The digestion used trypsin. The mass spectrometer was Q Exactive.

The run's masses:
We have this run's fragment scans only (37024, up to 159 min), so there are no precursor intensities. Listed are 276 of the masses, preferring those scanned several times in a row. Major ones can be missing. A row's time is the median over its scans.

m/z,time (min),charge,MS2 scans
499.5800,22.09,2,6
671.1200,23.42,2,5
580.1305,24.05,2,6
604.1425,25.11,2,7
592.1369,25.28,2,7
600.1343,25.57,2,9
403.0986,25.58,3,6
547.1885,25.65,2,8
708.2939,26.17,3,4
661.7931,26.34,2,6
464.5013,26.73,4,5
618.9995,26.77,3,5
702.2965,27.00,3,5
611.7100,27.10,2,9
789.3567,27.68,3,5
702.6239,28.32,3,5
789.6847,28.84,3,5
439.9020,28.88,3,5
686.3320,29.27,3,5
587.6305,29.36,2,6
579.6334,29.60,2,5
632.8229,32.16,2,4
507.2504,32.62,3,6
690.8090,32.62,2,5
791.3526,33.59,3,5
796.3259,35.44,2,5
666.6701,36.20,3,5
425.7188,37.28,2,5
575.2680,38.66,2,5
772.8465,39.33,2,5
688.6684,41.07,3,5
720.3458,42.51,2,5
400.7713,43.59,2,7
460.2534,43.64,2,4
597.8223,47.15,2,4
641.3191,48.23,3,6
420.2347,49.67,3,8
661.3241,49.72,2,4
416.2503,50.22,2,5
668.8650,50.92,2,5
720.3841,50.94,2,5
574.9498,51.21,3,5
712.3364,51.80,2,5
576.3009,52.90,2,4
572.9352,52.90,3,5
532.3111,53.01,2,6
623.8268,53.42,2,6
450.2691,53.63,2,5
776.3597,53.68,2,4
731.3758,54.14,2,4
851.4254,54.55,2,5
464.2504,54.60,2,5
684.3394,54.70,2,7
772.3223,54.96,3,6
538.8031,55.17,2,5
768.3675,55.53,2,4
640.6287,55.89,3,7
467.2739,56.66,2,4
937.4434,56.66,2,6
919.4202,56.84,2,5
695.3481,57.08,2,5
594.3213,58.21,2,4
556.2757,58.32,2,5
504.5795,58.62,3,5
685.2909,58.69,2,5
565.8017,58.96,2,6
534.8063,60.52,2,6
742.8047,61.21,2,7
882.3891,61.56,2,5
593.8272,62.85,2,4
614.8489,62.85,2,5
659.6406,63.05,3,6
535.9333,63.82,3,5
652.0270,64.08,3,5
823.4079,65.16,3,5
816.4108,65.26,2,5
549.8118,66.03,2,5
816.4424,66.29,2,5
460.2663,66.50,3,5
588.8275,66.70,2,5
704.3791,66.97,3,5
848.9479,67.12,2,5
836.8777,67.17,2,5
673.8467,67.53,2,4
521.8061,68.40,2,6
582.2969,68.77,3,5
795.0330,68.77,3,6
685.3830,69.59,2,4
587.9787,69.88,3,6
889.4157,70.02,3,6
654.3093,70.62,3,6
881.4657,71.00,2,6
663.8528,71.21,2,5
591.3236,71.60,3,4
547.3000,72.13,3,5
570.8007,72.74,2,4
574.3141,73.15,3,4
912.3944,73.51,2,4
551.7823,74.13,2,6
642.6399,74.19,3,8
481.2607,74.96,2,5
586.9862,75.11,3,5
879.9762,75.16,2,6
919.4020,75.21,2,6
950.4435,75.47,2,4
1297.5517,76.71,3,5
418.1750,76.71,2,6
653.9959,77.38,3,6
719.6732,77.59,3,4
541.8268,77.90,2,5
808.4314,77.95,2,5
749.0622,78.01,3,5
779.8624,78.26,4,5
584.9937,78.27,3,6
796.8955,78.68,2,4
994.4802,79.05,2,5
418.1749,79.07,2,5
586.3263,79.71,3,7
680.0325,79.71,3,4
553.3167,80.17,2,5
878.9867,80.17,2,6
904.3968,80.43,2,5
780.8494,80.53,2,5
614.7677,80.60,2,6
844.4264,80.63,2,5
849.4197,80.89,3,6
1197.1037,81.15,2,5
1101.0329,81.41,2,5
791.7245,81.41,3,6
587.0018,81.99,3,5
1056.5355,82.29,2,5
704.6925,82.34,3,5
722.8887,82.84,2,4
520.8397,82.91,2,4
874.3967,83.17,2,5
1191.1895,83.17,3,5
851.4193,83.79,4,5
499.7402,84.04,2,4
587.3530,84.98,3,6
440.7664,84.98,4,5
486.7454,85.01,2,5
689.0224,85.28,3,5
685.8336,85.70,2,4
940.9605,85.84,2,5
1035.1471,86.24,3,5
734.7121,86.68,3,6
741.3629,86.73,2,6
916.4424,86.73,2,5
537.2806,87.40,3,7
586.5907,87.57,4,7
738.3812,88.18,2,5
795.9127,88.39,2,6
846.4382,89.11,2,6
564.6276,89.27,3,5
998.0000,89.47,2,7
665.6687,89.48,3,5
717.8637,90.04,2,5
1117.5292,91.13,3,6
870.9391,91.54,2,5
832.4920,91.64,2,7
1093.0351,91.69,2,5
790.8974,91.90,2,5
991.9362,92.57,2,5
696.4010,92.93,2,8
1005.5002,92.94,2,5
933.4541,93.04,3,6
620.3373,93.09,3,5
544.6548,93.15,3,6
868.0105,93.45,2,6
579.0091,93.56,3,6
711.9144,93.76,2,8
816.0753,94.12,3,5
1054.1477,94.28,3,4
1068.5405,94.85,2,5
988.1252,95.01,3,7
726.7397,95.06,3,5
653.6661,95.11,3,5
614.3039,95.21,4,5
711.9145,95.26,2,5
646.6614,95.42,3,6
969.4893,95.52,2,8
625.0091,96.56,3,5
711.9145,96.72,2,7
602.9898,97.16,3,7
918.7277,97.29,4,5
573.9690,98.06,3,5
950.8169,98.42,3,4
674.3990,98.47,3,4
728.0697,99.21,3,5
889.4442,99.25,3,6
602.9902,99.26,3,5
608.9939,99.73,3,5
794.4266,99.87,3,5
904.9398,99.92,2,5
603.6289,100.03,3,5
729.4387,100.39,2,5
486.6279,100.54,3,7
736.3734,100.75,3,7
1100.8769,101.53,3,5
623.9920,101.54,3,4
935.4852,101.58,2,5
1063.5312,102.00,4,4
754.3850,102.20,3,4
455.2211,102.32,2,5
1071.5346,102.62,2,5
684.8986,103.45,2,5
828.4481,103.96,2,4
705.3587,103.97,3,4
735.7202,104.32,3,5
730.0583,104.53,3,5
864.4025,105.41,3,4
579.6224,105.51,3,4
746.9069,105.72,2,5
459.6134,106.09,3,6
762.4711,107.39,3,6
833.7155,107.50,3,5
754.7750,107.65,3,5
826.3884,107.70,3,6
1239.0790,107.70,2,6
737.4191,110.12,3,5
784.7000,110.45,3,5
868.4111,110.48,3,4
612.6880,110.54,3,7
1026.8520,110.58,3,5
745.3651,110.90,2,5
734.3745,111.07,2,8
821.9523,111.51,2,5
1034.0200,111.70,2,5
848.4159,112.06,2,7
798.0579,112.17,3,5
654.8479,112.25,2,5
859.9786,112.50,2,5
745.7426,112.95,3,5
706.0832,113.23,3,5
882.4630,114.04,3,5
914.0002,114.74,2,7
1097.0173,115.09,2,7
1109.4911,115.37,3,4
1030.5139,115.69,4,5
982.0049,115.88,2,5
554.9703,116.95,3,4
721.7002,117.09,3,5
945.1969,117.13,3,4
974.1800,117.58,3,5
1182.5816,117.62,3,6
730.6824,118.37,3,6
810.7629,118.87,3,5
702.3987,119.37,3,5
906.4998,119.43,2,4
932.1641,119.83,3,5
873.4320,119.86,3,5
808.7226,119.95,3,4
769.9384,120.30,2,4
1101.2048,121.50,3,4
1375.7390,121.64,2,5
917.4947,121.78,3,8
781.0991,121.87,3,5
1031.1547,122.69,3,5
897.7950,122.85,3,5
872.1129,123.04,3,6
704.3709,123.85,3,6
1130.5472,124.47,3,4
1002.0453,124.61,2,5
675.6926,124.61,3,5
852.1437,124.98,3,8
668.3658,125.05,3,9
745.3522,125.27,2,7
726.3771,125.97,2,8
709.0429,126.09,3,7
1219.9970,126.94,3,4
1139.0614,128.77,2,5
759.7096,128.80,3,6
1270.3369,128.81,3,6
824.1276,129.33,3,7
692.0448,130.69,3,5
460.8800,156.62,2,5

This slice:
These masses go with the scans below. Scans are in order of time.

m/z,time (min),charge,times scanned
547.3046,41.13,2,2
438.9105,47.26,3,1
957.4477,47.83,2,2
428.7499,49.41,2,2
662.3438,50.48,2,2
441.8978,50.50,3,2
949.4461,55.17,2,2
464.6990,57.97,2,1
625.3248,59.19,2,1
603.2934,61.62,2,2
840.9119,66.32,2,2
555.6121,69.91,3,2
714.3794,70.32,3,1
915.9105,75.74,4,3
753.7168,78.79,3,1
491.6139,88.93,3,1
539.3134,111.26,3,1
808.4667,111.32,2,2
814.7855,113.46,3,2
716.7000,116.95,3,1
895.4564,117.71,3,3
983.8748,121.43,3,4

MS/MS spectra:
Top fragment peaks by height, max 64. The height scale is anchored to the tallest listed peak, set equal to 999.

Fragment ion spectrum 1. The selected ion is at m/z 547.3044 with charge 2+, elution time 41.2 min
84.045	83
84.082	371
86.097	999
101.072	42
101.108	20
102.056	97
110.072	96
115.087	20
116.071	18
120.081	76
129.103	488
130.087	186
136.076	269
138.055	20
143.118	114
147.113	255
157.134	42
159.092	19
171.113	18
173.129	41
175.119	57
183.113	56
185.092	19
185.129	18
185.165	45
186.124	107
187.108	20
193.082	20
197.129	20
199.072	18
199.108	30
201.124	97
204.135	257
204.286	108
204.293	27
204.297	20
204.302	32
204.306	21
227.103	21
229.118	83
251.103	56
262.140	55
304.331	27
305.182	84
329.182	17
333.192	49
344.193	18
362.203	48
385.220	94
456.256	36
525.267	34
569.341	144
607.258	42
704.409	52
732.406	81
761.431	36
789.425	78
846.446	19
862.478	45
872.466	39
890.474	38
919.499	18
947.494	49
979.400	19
Peaks accounted for:
* 147.113 = y1
* 204.135 = y2
* 305.182 = y3
* 362.203 = y4
* 525.267 = y5
* 385.220 = b3
* 456.256 = b4
* 569.341 = b5
* 732.406 = b6
* 789.425 = b7
* 890.474 = b8
* 947.494 = b9
* 129.103 = y1-H2O
* 130.087 = y1-NH3
* 186.124 = y2-H2O
* 187.108 = y2-NH3
* 344.193 = y4-H2O
* 872.466 = b8-H2O
* 704.409 = a6
* 761.431 = a7
* 862.478 = a8
* 919.499 = a9
* 157.134 = int(AL-CO)
* 185.129 = int(AL)
* 201.124 = int(LD-CO)
* 229.118 = int(LD)
* 84.082 = immonium K-NH3
* 86.097 = immonium L/I
* 101.108 = immonium K
* 136.076 = immonium Y
Call: RLDALYGTGK (99%)

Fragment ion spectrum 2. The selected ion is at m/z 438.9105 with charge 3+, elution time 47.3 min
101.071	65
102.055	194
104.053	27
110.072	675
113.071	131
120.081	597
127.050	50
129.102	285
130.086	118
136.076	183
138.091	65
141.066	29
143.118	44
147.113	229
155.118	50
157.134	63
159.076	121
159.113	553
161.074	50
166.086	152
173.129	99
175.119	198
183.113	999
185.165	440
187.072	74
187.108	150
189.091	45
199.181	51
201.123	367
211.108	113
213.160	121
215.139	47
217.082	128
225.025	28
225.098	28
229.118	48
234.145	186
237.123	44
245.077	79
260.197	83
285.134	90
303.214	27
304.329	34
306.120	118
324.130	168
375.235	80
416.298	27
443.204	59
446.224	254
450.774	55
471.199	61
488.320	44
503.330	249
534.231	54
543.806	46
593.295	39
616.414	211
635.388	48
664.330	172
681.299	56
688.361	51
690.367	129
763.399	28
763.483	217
Peaks accounted for:
* 147.113 = y1
* 303.214 = y2
* 416.298 = y3
* 503.330 = y4
* 616.414 = y5
* 763.483 = y6
* 450.774 = y7²⁺
* 543.806 = y9²⁺
* 229.118 = b2
* 129.102 = y1-H2O
* 130.086 = y1-NH3
* 211.108 = b2-H2O
* 534.231 = b5-H2O
* 681.299 = b6-H2O
* 102.055 = a1
* 201.123 = a2
* 306.120 = int(GEH-H2O)
* 324.130 = int(GEH)
* 471.199 = int(GEHF)
* 110.072 = immonium H
* 120.081 = immonium F
Call: EVGEHFLSIRK (99%)

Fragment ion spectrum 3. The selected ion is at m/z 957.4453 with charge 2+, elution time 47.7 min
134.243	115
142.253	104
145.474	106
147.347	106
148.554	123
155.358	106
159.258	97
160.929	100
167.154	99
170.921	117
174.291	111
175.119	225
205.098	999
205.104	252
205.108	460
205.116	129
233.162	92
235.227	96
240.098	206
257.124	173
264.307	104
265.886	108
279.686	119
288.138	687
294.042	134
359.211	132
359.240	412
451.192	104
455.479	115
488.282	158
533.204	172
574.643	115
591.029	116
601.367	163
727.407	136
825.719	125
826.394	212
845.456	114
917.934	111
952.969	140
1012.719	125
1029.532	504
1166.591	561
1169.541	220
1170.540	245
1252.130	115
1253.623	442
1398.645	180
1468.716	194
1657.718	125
Peaks accounted for:
* 175.119 = y1
* 359.240 = y3
* 488.282 = y4
* 601.367 = y5
* 1029.532 = y9
* 1166.591 = y10
* 1253.623 = y11
* 1468.716 = y13
* 533.204 = b4
Call: [Acetyl]-M[Oxidation]QQSQSHGQNEIEALR (99%)

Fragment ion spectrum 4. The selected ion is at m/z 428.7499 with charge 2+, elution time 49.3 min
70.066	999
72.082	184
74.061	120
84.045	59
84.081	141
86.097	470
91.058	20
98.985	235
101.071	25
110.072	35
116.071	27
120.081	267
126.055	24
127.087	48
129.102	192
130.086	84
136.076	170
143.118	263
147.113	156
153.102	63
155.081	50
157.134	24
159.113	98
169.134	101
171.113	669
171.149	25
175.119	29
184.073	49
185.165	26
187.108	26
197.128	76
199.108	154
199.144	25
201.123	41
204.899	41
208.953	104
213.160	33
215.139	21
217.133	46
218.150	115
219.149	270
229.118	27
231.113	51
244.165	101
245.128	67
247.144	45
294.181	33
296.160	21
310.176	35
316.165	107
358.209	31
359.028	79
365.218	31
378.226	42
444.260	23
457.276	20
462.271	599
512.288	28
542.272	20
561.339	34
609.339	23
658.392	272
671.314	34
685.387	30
Peaks accounted for:
* 147.113 = y1
* 218.150 = y2
* 365.218 = y3
* 462.271 = y4
* 561.339 = y5
* 658.392 = y6
* 378.226 = y7²⁺
* 199.108 = b2
* 296.160 = b3
* 129.102 = y1-H2O
* 130.086 = y1-NH3
* 201.123 = y2-NH3
* 444.260 = y4-H2O
* 74.061 = a1
* 171.113 = a2
* 169.134 = int(PV-CO)
* 197.128 = int(PV)
* 217.133 = int(PF-CO)
* 245.128 = int(PF)
* 294.181 = int(PPV)
* 316.165 = int(PFA)
* 512.288 = int(PVPFA)
* 609.339 = int(PPVPFA)
* 70.066 = immonium P
* 72.082 = immonium V
* 84.081 = immonium K-NH3
* 120.081 = immonium F
Call: TPPVPFAK (99%)

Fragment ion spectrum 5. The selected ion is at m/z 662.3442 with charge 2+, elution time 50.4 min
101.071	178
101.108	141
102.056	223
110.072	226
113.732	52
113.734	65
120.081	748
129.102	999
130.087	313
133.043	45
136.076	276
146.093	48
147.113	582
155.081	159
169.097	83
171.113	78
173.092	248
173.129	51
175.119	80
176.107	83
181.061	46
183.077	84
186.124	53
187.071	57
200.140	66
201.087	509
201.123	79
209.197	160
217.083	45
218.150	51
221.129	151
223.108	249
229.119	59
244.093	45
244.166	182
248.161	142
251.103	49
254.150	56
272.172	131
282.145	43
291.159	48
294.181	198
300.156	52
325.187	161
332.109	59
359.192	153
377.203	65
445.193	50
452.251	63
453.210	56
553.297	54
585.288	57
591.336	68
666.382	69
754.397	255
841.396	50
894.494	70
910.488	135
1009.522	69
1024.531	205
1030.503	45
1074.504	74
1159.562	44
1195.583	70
Peaks accounted for:
* 147.113 = y1
* 294.181 = y2
* 452.251 = y4
* 553.297 = y5
* 666.382 = y6
* 894.494 = y8
* 1009.522 = y9
* 1195.583 = y11
* 186.124 = b2
* 1030.503 = b10
* 129.102 = y1-H2O
* 130.087 = y1-NH3
* 169.097 = b2-NH3
* 1159.562 = b11-H2O
* 101.108 = a1
* 102.056 = immonium E
* 120.081 = immonium F
Call: KGEDVEITASFK (99%)
Another precursor seems to contribute: EAVNGVYTIETK, charge 2, m/z 662.34; its peaks: b2 201.087, y2 248.161, b3 300.156, y3 377.203, y5 591.336, y6 754.397, y8 910.488, y9 1024.531

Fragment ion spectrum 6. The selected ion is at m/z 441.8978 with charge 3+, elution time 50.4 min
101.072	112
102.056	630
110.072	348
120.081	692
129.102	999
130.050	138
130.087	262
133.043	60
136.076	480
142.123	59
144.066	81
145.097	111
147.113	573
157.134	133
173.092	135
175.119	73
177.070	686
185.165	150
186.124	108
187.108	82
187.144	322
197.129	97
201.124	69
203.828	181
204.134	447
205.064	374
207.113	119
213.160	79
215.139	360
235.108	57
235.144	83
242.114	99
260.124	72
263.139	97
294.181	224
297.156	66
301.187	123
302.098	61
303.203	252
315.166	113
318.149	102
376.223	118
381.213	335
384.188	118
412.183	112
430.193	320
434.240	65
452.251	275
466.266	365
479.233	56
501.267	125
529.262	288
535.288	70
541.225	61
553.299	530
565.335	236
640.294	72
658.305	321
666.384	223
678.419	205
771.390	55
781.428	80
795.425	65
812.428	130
Same neutral mass as scan 5, in a different charge state and at about the same time. Shared peaks include scan 5's b2, y1, y2, y4, y5 and y6.
Peaks accounted for:
* 147.113 = y1
* 294.181 = y2
* 381.213 = y3
* 452.251 = y4
* 553.299 = y5
* 666.384 = y6
* 795.425 = y7
* 186.124 = b2
* 315.166 = b3
* 430.193 = b4
* 529.262 = b5
* 658.305 = b6
* 771.390 = b7
* 129.102 = y1-H2O
* 130.087 = y1-NH3
* 434.240 = y4-H2O
* 535.288 = y5-H2O
* 297.156 = b3-H2O
* 412.183 = b4-H2O
* 640.294 = b6-H2O
* 501.267 = a5
* 242.114 = int(TAS-H2O)
* 260.124 = int(TAS)
* 302.098 = int(GED)
* 102.056 = immonium E
* 120.081 = immonium F
Call: KGEDVEITASFK (99%)

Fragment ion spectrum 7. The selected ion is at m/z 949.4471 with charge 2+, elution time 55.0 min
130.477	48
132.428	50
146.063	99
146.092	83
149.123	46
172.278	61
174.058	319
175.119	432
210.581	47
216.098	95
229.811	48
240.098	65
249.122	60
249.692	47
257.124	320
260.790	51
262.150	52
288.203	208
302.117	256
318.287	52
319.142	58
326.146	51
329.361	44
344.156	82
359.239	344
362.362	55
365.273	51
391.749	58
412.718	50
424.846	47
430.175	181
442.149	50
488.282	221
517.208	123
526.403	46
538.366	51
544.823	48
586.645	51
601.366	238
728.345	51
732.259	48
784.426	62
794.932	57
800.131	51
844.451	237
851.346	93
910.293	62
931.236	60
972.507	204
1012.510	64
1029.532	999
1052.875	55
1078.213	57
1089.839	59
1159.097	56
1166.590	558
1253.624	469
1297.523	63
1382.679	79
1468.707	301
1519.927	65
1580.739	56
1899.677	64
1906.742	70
Against scan 3, the neutral mass is about 16.00 Da lighter. Shared peaks include that scan's y1, y3, y4, y5, y9, y10, y11 and y13. Shifted by that mass: scan 3's b4 to 517.208.
Peaks accounted for:
* 175.119 = y1
* 288.203 = y2
* 359.239 = y3
* 488.282 = y4
* 601.366 = y5
* 844.451 = y7
* 972.507 = y8
* 1029.532 = y9
* 1166.590 = y10
* 1253.624 = y11
* 1468.707 = y13
* 174.058 = b1
* 302.117 = b2
* 430.175 = b3
* 517.208 = b4
* 1297.523 = b11
* 1012.510 = y9-NH3
* 851.346 = b7-H2O
* 146.063 = a1
* 216.098 = int(QS)
* 257.124 = int(QQ)
* 326.146 = int(QQS-H2O)
* 344.156 = int(QQS)
Call: [Acetyl]-MQQSQSHGQNEIEALR (99%)

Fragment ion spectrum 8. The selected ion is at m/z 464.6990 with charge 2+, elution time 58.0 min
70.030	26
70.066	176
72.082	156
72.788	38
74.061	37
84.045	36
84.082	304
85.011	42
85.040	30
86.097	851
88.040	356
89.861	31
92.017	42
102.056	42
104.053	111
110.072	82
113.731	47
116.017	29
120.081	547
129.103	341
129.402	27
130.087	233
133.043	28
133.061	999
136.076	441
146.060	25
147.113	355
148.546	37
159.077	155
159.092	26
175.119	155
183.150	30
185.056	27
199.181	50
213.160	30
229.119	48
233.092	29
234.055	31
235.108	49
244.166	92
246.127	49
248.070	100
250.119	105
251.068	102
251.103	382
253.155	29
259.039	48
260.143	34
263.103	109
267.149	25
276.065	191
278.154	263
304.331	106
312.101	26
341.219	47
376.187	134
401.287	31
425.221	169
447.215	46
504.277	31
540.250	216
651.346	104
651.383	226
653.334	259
Peaks accounted for:
* 147.113 = y1
* 278.154 = y2
* 425.221 = y3
* 540.250 = y4
* 653.334 = y5
* 276.065 = b2
* 129.103 = y1-H2O
* 130.087 = y1-NH3
* 260.143 = y2-H2O
* 88.040 = a1
* 248.070 = a2
* 229.119 = int(ID)
* 235.108 = int(DF-CO)
* 263.103 = int(DF)
* 376.187 = int(IDF)
* 84.082 = immonium K-NH3
* 86.097 = immonium L/I
* 104.053 = immonium M
* 120.081 = immonium F
* 133.043 = immonium C(cam)
Call: DC[Carbamidomethyl]IDFMK (98%)

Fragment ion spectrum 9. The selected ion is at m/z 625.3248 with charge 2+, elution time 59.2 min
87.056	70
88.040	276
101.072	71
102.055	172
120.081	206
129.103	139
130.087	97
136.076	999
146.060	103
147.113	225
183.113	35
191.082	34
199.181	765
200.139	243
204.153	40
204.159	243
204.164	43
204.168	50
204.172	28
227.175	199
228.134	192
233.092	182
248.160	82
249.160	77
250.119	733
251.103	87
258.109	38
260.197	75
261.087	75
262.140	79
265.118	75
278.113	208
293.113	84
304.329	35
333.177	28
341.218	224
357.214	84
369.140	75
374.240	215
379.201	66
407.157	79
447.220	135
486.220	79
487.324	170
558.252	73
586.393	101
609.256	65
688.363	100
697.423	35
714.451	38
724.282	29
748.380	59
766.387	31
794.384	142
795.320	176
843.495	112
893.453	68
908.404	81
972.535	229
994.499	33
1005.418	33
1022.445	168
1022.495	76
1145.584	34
Peaks accounted for:
* 147.113 = y1
* 260.197 = y2
* 374.240 = y3
* 487.324 = y4
* 586.393 = y5
* 714.451 = y6
* 843.495 = y7
* 972.535 = y8
* 278.113 = b2
* 407.157 = b3
* 129.103 = y1-H2O
* 130.087 = y1-NH3
* 357.214 = y3-NH3
* 697.423 = y6-NH3
* 261.087 = b2-NH3
* 87.056 = a1
* 250.119 = a2
* 486.220 = int(EEQV)
* 101.072 = immonium Q
* 102.055 = immonium E
* 136.076 = immonium Y
Call: NYEEQVINLK (99%)
Another precursor seems to contribute: LINLADDDMTK, charge 2, m/z 624.81; its peaks: b2 227.175, y2 248.160, b3 341.218, y3 379.201, y5 609.256, y6 724.282, y7 795.320, y8 908.404, y9 1022.445

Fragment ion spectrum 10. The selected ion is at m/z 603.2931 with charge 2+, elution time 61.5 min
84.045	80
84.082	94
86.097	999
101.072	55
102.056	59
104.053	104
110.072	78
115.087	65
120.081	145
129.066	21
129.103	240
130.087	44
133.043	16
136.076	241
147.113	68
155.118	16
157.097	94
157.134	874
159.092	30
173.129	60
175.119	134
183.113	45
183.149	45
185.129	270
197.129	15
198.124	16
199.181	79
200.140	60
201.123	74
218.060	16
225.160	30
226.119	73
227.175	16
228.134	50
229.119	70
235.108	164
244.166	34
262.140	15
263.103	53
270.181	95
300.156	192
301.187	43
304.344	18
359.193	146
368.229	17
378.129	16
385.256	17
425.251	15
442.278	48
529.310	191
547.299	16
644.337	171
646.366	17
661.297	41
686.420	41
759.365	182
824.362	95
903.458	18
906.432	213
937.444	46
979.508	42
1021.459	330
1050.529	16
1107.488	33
Peaks accounted for:
* 175.119 = y1
* 385.256 = y3
* 442.278 = y4
* 529.310 = y5
* 644.337 = y6
* 759.365 = y7
* 906.432 = y8
* 1021.459 = y9
* 185.129 = b2
* 300.156 = b3
* 368.229 = y3-NH3
* 425.251 = y4-NH3
* 157.134 = a2
* 201.123 = int(LD-CO)
* 229.119 = int(LD)
* 235.108 = int(DF-CO)
* 263.103 = int(DF)
* 378.129 = int(DFD)
* 86.097 = immonium L/I
* 120.081 = immonium F
Call: ALDFDDSGPIR (99%)

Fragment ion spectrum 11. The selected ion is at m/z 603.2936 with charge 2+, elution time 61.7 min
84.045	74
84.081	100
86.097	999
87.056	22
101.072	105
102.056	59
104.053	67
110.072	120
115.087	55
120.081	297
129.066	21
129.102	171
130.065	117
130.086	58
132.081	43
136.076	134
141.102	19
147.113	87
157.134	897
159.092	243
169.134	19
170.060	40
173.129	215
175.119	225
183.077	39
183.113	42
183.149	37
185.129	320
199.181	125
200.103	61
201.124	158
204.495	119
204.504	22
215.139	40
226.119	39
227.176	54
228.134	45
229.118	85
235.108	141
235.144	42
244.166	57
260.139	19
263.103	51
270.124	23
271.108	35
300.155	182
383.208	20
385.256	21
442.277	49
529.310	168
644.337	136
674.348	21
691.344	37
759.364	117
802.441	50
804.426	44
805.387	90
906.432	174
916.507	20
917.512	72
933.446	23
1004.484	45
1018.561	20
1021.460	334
The same precursor as scan 10 and at about the same time. Recurring here: scan 10's y1, y3, y4, y5, y6, y7, y8 and y9.
Peaks accounted for:
* 175.119 = y1
* 385.256 = y3
* 442.277 = y4
* 529.310 = y5
* 644.337 = y6
* 759.364 = y7
* 906.432 = y8
* 1021.460 = y9
* 185.129 = b2
* 300.155 = b3
* 157.134 = a2
* 201.124 = int(LD-CO)
* 229.118 = int(LD)
* 235.108 = int(DF-CO)
* 263.103 = int(DF)
* 86.097 = immonium L/I
* 120.081 = immonium F
Call: ALDFDDSGPIR (99%)

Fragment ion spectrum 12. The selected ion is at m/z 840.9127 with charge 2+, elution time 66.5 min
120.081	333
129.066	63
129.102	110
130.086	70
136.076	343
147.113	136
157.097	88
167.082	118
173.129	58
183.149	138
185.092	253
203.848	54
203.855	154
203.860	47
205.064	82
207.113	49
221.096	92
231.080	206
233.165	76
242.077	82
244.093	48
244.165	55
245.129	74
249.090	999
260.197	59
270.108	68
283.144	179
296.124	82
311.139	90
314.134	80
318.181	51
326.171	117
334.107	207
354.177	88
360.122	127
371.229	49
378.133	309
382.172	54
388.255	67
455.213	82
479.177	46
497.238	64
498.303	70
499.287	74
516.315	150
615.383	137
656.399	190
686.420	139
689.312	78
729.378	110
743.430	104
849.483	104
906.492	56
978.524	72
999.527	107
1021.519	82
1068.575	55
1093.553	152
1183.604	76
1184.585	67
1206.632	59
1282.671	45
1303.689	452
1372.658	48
Peaks accounted for:
* 147.113 = y1
* 260.197 = y2
* 388.255 = y3
* 516.315 = y4
* 615.383 = y5
* 686.420 = y6
* 849.483 = y7
* 978.524 = y8
* 1093.553 = y9
* 1206.632 = y10
* 1303.689 = y11
* 249.090 = b2
* 378.133 = b3
* 129.102 = y1-H2O
* 130.086 = y1-NH3
* 371.229 = y3-NH3
* 498.303 = y4-H2O
* 499.287 = y4-NH3
* 185.092 = b2-CH4SO
* 231.080 = b2-H2O
* 314.134 = b3-CH4SO
* 360.122 = b3-H2O
* 221.096 = a2
* 326.171 = int(PID)
* 455.213 = int(EPID)
* 479.177 = int(DEYA)
* 689.312 = int(PIDEYA)
* 136.076 = immonium Y
Call: M[Oxidation]TEPIDEYAVQQLK (99%)

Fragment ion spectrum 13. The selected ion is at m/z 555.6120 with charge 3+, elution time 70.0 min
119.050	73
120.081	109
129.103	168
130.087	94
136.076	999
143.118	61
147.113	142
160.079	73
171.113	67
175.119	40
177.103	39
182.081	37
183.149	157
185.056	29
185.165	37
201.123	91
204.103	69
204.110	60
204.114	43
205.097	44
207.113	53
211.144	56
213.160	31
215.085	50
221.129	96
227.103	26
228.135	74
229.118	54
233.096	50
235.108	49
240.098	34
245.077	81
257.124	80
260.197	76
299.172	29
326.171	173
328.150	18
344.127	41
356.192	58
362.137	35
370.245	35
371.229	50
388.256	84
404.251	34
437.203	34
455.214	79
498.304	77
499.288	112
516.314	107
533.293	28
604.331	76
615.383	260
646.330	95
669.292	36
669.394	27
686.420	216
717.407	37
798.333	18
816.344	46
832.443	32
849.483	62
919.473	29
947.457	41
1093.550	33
Relative to scan 12, the neutral mass is about 16.00 Da lighter. The peaks in common include that scan's y1, y2, y3, y4, y5, y6, y7 and y9. Moved by the same mass: that scan's b2 to 233.096, b3 to 362.137.
Peaks accounted for:
* 147.113 = y1
* 260.197 = y2
* 388.256 = y3
* 516.314 = y4
* 615.383 = y5
* 686.420 = y6
* 849.483 = y7
* 1093.550 = y9
* 233.096 = b2
* 362.137 = b3
* 816.344 = b7
* 129.103 = y1-H2O
* 130.087 = y1-NH3
* 370.245 = y3-H2O
* 371.229 = y3-NH3
* 498.304 = y4-H2O
* 499.288 = y4-NH3
* 669.394 = y6-NH3
* 215.085 = b2-H2O
* 344.127 = b3-H2O
* 669.292 = b6-H2O
* 798.333 = b7-H2O
* 143.118 = int(AV-CO)
* 171.113 = int(AV)
* 183.149 = int(PI-CO)
* 201.123 = int(ID-CO)
* 207.113 = int(YA-CO)
* 211.144 = int(PI)
* 227.103 = int(EP)
* 228.135 = int(VQ)
* 229.118 = int(ID)
* 235.108 = int(YA)
* 245.077 = int(DE)
* 257.124 = int(QQ)
* 299.172 = int(AVQ)
* 326.171 = int(PID)
* 328.150 = int(TEP)
* 356.192 = int(VQQ)
* 455.214 = int(EPID)
* 136.076 = immonium Y
Call: MTEPIDEYAVQQLK (99%)

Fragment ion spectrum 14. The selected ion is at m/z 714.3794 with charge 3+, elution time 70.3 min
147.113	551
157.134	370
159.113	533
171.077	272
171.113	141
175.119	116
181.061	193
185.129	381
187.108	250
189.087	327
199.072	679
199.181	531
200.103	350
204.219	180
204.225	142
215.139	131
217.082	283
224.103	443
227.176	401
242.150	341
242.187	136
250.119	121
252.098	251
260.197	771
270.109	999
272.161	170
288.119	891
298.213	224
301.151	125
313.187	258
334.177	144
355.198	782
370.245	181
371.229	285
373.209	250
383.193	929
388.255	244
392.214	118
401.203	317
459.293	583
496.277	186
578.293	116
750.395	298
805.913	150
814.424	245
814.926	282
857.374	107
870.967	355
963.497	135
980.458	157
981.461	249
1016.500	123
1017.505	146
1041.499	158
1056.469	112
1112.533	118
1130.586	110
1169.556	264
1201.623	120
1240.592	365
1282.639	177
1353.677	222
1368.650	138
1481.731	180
Peaks accounted for:
* 147.113 = y1
* 260.197 = y2
* 388.255 = y3
* 459.293 = y4
* 750.395 = y13²⁺
* 814.424 = y14²⁺
* 870.967 = y15²⁺
* 217.082 = b2
* 288.119 = b3
* 401.203 = b4
* 242.187 = y2-H2O
* 370.245 = y3-H2O
* 371.229 = y3-NH3
* 805.913 = y14-NH3²⁺
* 199.072 = b2-H2O
* 270.109 = b3-H2O
* 383.193 = b4-H2O
* 496.277 = b5-H2O
* 189.087 = a2
* 373.209 = a4
* 157.134 = int(AL-CO)
* 185.129 = int(AL)
* 199.181 = int(LL-CO)
* 200.103 = int(QA)
* 227.176 = int(LL)
* 242.150 = int(LQ)
* 272.161 = int(SAL)
* 298.213 = int(ALL)
* 313.187 = int(LQA)
* 814.926 = y14²⁺ isotope
Call: ESALLQANQEREEAIAQLK (99%)

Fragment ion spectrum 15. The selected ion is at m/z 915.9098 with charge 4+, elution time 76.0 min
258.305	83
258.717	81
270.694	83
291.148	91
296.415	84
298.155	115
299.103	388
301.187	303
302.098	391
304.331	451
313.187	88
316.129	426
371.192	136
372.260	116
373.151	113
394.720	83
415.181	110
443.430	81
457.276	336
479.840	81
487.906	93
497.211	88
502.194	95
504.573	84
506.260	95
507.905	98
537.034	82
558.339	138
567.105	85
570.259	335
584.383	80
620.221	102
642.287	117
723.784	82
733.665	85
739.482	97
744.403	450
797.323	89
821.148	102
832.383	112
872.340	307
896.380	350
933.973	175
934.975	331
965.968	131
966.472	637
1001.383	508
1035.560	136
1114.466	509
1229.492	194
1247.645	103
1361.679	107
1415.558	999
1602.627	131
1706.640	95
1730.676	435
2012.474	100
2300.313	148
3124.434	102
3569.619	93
Peaks accounted for:
* 372.260 = y3
* 558.339 = y4
* 744.403 = y6
* 1035.560 = y8
* 1247.645 = y10
* 1361.679 = y11
* 965.968 = y16²⁺
* 642.287 = b5
* 872.340 = b7
* 1001.383 = b8
* 1114.466 = b9
* 1229.492 = b10
* 1415.558 = b12
* 1730.676 = b14
* 933.973 = y16-CH4SO²⁺
* 313.187 = a3
* 302.098 = int(DGE)
* 373.151 = int(GEW)
* 415.181 = int(EIDG)
* 502.194 = int(GEWE)
* 570.259 = int(PPM[Oxidation]ID)
Call: KPDDWDDEIDGEWEPPM[Oxidation]IDNPDYKGEWKPK (90%)

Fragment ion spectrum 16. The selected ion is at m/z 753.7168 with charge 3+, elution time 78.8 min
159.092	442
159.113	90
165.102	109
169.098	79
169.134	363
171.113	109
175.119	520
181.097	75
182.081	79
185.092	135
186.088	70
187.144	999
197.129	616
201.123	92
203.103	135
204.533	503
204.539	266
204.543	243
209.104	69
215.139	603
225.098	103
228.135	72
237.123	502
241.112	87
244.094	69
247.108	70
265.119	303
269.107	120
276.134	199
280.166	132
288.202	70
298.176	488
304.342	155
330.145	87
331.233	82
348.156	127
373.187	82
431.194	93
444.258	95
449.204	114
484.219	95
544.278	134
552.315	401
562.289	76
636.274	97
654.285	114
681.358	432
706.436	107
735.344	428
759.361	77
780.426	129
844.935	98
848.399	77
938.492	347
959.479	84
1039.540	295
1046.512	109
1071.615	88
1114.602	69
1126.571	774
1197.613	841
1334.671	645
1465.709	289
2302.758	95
Peaks accounted for:
* 175.119 = y1
* 288.202 = y2
* 552.315 = y4
* 780.426 = y6
* 938.492 = y8
* 1039.540 = y9
* 1126.571 = y10
* 1197.613 = y11
* 1334.671 = y12
* 1465.709 = y13
* 215.139 = b2
* 197.129 = b2-H2O
* 298.176 = b3-H2O
* 562.289 = b5-H2O
* 187.144 = a2
* 185.092 = int(TT-H2O)
* 201.123 = int(TV)
* 203.103 = int(TT)
* 209.104 = int(HA)
* 237.123 = int(TY-CO)
* 241.112 = int(MH-CO)
* 247.108 = int(TY-H2O)
* 265.119 = int(TY)
* 269.107 = int(MH)
Call: LTTYTTLMHASTGTVETYIR (99%)

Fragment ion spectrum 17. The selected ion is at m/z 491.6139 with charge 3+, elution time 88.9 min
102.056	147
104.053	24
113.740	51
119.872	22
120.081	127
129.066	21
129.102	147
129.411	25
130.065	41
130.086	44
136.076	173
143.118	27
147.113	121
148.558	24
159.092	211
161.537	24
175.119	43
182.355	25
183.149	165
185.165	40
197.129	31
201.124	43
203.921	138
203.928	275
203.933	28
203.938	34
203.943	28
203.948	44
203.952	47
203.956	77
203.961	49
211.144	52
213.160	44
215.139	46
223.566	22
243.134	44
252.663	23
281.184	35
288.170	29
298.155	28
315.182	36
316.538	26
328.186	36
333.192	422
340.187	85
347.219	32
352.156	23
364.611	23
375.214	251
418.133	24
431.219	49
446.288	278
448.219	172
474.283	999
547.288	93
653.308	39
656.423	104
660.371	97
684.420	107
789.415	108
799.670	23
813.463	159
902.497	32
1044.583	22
Peaks accounted for:
* 147.113 = y1
* 333.192 = y2
* 448.219 = y3
* 547.288 = y4
* 660.371 = y5
* 789.415 = y6
* 902.497 = y7
* 375.214 = b3
* 474.283 = b4
* 684.420 = b6
* 813.463 = b7
* 129.102 = y1-H2O
* 130.086 = y1-NH3
* 315.182 = y2-H2O
* 347.219 = a3
* 446.288 = a4
* 656.423 = a6
* 183.149 = int(PL-CO)
* 185.165 = int(LV-CO)
* 197.129 = int(VP)
* 211.144 = int(PL)
* 213.160 = int(LV)
* 215.139 = int(LE-CO)
* 243.134 = int(LE)
* 328.186 = int(LVD)
* 340.187 = int(PLE)
* 102.056 = immonium E
* 120.081 = immonium F
* 159.092 = immonium W
Call: RFAVPLELVDWK (99%)

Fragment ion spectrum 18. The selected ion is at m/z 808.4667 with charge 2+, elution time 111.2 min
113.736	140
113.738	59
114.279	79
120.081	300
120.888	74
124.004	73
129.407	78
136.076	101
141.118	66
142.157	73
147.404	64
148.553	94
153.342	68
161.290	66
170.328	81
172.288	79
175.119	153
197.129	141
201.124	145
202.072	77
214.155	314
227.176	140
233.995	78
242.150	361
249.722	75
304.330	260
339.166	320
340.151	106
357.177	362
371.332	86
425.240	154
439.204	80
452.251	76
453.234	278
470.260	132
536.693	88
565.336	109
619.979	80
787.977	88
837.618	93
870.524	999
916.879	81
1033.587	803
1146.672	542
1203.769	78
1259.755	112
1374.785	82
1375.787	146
Peaks accounted for:
* 175.119 = y1
* 870.524 = y8
* 1033.587 = y9
* 1146.672 = y10
* 1259.755 = y11
* 1374.785 = y12
* 242.150 = b2
* 357.177 = b3
* 470.260 = b4
* 339.166 = b3-H2O
* 340.151 = b3-NH3
* 452.251 = b4-H2O
* 453.234 = b4-NH3
* 565.336 = b5-H2O
* 214.155 = a2
* 227.176 = int(IL)
* 136.076 = immonium Y
Call: QLDILYPMILAVAR (90%)

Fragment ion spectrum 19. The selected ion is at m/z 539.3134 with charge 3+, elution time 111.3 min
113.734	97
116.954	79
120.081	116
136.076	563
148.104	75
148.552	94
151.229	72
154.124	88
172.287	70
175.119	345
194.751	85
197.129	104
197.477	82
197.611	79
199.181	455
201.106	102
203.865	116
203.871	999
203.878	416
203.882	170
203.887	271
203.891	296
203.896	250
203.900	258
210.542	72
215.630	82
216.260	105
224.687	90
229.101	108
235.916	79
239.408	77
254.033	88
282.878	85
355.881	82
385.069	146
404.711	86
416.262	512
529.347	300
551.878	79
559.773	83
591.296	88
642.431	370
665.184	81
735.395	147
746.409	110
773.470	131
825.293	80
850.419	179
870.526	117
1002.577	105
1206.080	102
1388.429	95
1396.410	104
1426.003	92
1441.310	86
Peaks accounted for:
* 175.119 = y1
* 416.262 = y4
* 529.347 = y5
* 642.431 = y6
* 773.470 = y7
* 870.526 = y8
* 746.409 = b6
* 136.076 = immonium Y
Call: QLDILYPMILAVAR (90%)

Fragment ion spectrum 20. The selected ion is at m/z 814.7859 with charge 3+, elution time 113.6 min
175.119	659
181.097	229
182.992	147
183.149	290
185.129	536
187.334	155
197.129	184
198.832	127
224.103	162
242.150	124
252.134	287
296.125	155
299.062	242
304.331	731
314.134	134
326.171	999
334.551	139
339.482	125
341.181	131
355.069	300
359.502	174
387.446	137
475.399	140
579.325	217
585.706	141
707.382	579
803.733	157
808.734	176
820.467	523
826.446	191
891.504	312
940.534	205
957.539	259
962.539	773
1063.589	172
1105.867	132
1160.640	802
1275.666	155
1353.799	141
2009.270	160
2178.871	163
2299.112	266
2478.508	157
Peaks accounted for:
* 175.119 = y1
* 579.325 = y4
* 707.382 = y5
* 820.467 = y6
* 891.504 = y7
* 962.539 = y8
* 1063.589 = y9
* 1160.640 = y10
* 1275.666 = y11
* 185.129 = b2
* 957.539 = b10
* 826.446 = b9-H2O
* 242.150 = int(LQ)
* 296.125 = int(DPT-H2O)
* 314.134 = int(DPT)
* 326.171 = int(PID)
* 341.181 = int(PTAA)
Call: LALTFGPSGLPIDPTAALQQYLR (99%)

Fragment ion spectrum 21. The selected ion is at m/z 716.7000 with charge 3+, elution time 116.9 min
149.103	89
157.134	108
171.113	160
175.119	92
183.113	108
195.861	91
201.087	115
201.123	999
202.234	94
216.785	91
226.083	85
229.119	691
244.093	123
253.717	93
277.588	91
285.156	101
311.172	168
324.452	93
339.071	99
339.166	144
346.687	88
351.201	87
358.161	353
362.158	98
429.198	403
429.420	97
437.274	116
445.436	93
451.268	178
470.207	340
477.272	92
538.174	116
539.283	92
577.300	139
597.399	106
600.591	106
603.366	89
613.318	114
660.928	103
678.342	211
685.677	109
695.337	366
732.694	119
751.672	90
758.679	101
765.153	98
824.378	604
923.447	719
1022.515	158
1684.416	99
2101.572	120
Peaks accounted for:
* 175.119 = y1
* 451.268 = y3
* 695.337 = y5
* 824.378 = y6
* 923.447 = y7
* 1022.515 = y8
* 229.119 = b2
* 358.161 = b3
* 429.198 = b4
* 613.318 = b6
* 339.166 = y5-H2O²⁺
* 201.123 = a2
* 171.113 = int(AV)
* 201.087 = int(EA)
* 226.083 = int(NE-H2O)
* 244.093 = int(NE)
* 285.156 = int(GLN)
Call: DLEAIAVGLNEVVEEDYLR isolated at M+1 (95%)

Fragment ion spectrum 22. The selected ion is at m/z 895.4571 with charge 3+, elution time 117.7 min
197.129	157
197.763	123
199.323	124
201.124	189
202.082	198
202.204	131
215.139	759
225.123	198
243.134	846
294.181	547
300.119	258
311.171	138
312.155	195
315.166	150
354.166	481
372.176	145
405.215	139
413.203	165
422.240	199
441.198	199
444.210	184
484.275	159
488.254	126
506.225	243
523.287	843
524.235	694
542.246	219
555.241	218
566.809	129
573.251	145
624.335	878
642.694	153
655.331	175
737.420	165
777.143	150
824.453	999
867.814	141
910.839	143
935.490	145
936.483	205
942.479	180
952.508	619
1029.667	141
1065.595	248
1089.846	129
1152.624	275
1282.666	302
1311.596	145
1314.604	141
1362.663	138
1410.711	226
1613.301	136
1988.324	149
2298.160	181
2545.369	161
Peaks accounted for:
* 294.181 = y2
* 422.240 = y3
* 523.287 = y4
* 624.335 = y5
* 737.420 = y6
* 824.453 = y7
* 952.508 = y8
* 1065.595 = y9
* 1152.624 = y10
* 1410.711 = y12
* 243.134 = b2
* 372.176 = b3
* 405.215 = y3-NH3
* 935.490 = y8-NH3
* 225.123 = b2-H2O
* 354.166 = b3-H2O
* 441.198 = b4-H2O
* 542.246 = b5-H2O
* 655.331 = b6-H2O
* 942.479 = b9-H2O
* 215.139 = a2
* 201.124 = int(LS)
* 202.082 = int(SN)
* 315.166 = int(SNL)
* 444.210 = int(SNLE)
Call: ELESTLSTVSNLEESIQSLTTQFK (99%)

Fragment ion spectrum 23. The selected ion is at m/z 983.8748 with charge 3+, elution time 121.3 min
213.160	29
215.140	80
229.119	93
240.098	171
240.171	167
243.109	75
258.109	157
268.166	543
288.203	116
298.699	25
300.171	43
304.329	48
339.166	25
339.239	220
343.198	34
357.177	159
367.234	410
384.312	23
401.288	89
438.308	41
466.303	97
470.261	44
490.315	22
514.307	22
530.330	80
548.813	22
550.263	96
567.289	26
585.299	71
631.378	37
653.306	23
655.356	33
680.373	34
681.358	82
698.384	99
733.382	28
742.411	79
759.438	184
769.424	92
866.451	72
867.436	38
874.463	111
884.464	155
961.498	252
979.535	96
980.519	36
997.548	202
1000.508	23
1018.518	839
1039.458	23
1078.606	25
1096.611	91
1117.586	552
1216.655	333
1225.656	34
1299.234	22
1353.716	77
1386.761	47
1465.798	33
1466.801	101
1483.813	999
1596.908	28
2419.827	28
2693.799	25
Peaks accounted for:
* 288.203 = y2
* 401.288 = y3
* 530.330 = y4
* 631.378 = y5
* 759.438 = y6
* 874.463 = y7
* 961.498 = y8
* 1018.518 = y9
* 1117.586 = y10
* 1216.655 = y11
* 1386.761 = y13
* 1483.813 = y14
* 742.411 = y14²⁺
* 1596.908 = y15
* 215.140 = b2
* 343.198 = b3
* 585.299 = b6
* 698.384 = b7
* 884.464 = b8
* 997.548 = b9
* 1096.611 = b10
* 1225.656 = b11
* 1353.716 = b12
* 1466.801 = b13
* 1000.508 = y9-H2O
* 1465.798 = y14-H2O
* 567.289 = b6-H2O
* 680.373 = b7-H2O
* 681.358 = b7-NH3
* 866.451 = b8-H2O
* 867.436 = b8-NH3
* 979.535 = b9-H2O
* 980.519 = b9-NH3
* 1078.606 = b10-H2O
* 213.160 = int(IV)
* 229.119 = int(VE)
* 240.098 = int(EQ-H2O)
* 243.109 = int(QN)
* 258.109 = int(EQ)
* 268.166 = int(IPG)
* 300.171 = int(LW)
* 339.166 = int(VEQ-H2O)
* 357.177 = int(VEQ)
* 367.234 = int(PGLV)
* 466.303 = int(PGLVV)
* 470.261 = int(IVEQ)
Call: TLQNGALWIVEQIPGLVVGSDQTEILR (75%); else anything else (25%)

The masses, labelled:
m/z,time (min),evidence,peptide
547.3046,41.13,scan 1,RLDALYGTGK
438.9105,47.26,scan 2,EVGEHFLSIRK
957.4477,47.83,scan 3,[Acetyl]-M[Oxidation]QQSQSHGQNEIEALR
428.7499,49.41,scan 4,TPPVPFAK
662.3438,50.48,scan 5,KGEDVEITASFK
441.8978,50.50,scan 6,KGEDVEITASFK
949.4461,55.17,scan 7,[Acetyl]-MQQSQSHGQNEIEALR
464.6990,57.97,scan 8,DC[Carbamidomethyl]IDFMK
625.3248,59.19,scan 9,NYEEQVINLK
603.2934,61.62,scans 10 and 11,ALDFDDSGPIR
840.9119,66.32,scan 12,M[Oxidation]TEPIDEYAVQQLK
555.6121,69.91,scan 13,MTEPIDEYAVQQLK
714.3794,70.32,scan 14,ESALLQANQEREEAIAQLK
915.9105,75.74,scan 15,KPDDWDDEIDGEWEPPM[Oxidation]IDNPDYKGEWKPK
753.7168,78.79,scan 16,LTTYTTLMHASTGTVETYIR
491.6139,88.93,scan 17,RFAVPLELVDWK
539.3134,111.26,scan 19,QLDILYPMILAVAR
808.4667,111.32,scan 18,QLDILYPMILAVAR
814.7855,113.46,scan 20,LALTFGPSGLPIDPTAALQQYLR
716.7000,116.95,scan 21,DLEAIAVGLNEVVEEDYLR isolated at M+1
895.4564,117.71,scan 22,ELESTLSTVSNLEESIQSLTTQFK
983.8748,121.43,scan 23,TLQNGALWIVEQIPGLVVGSDQTEILR (uncertain)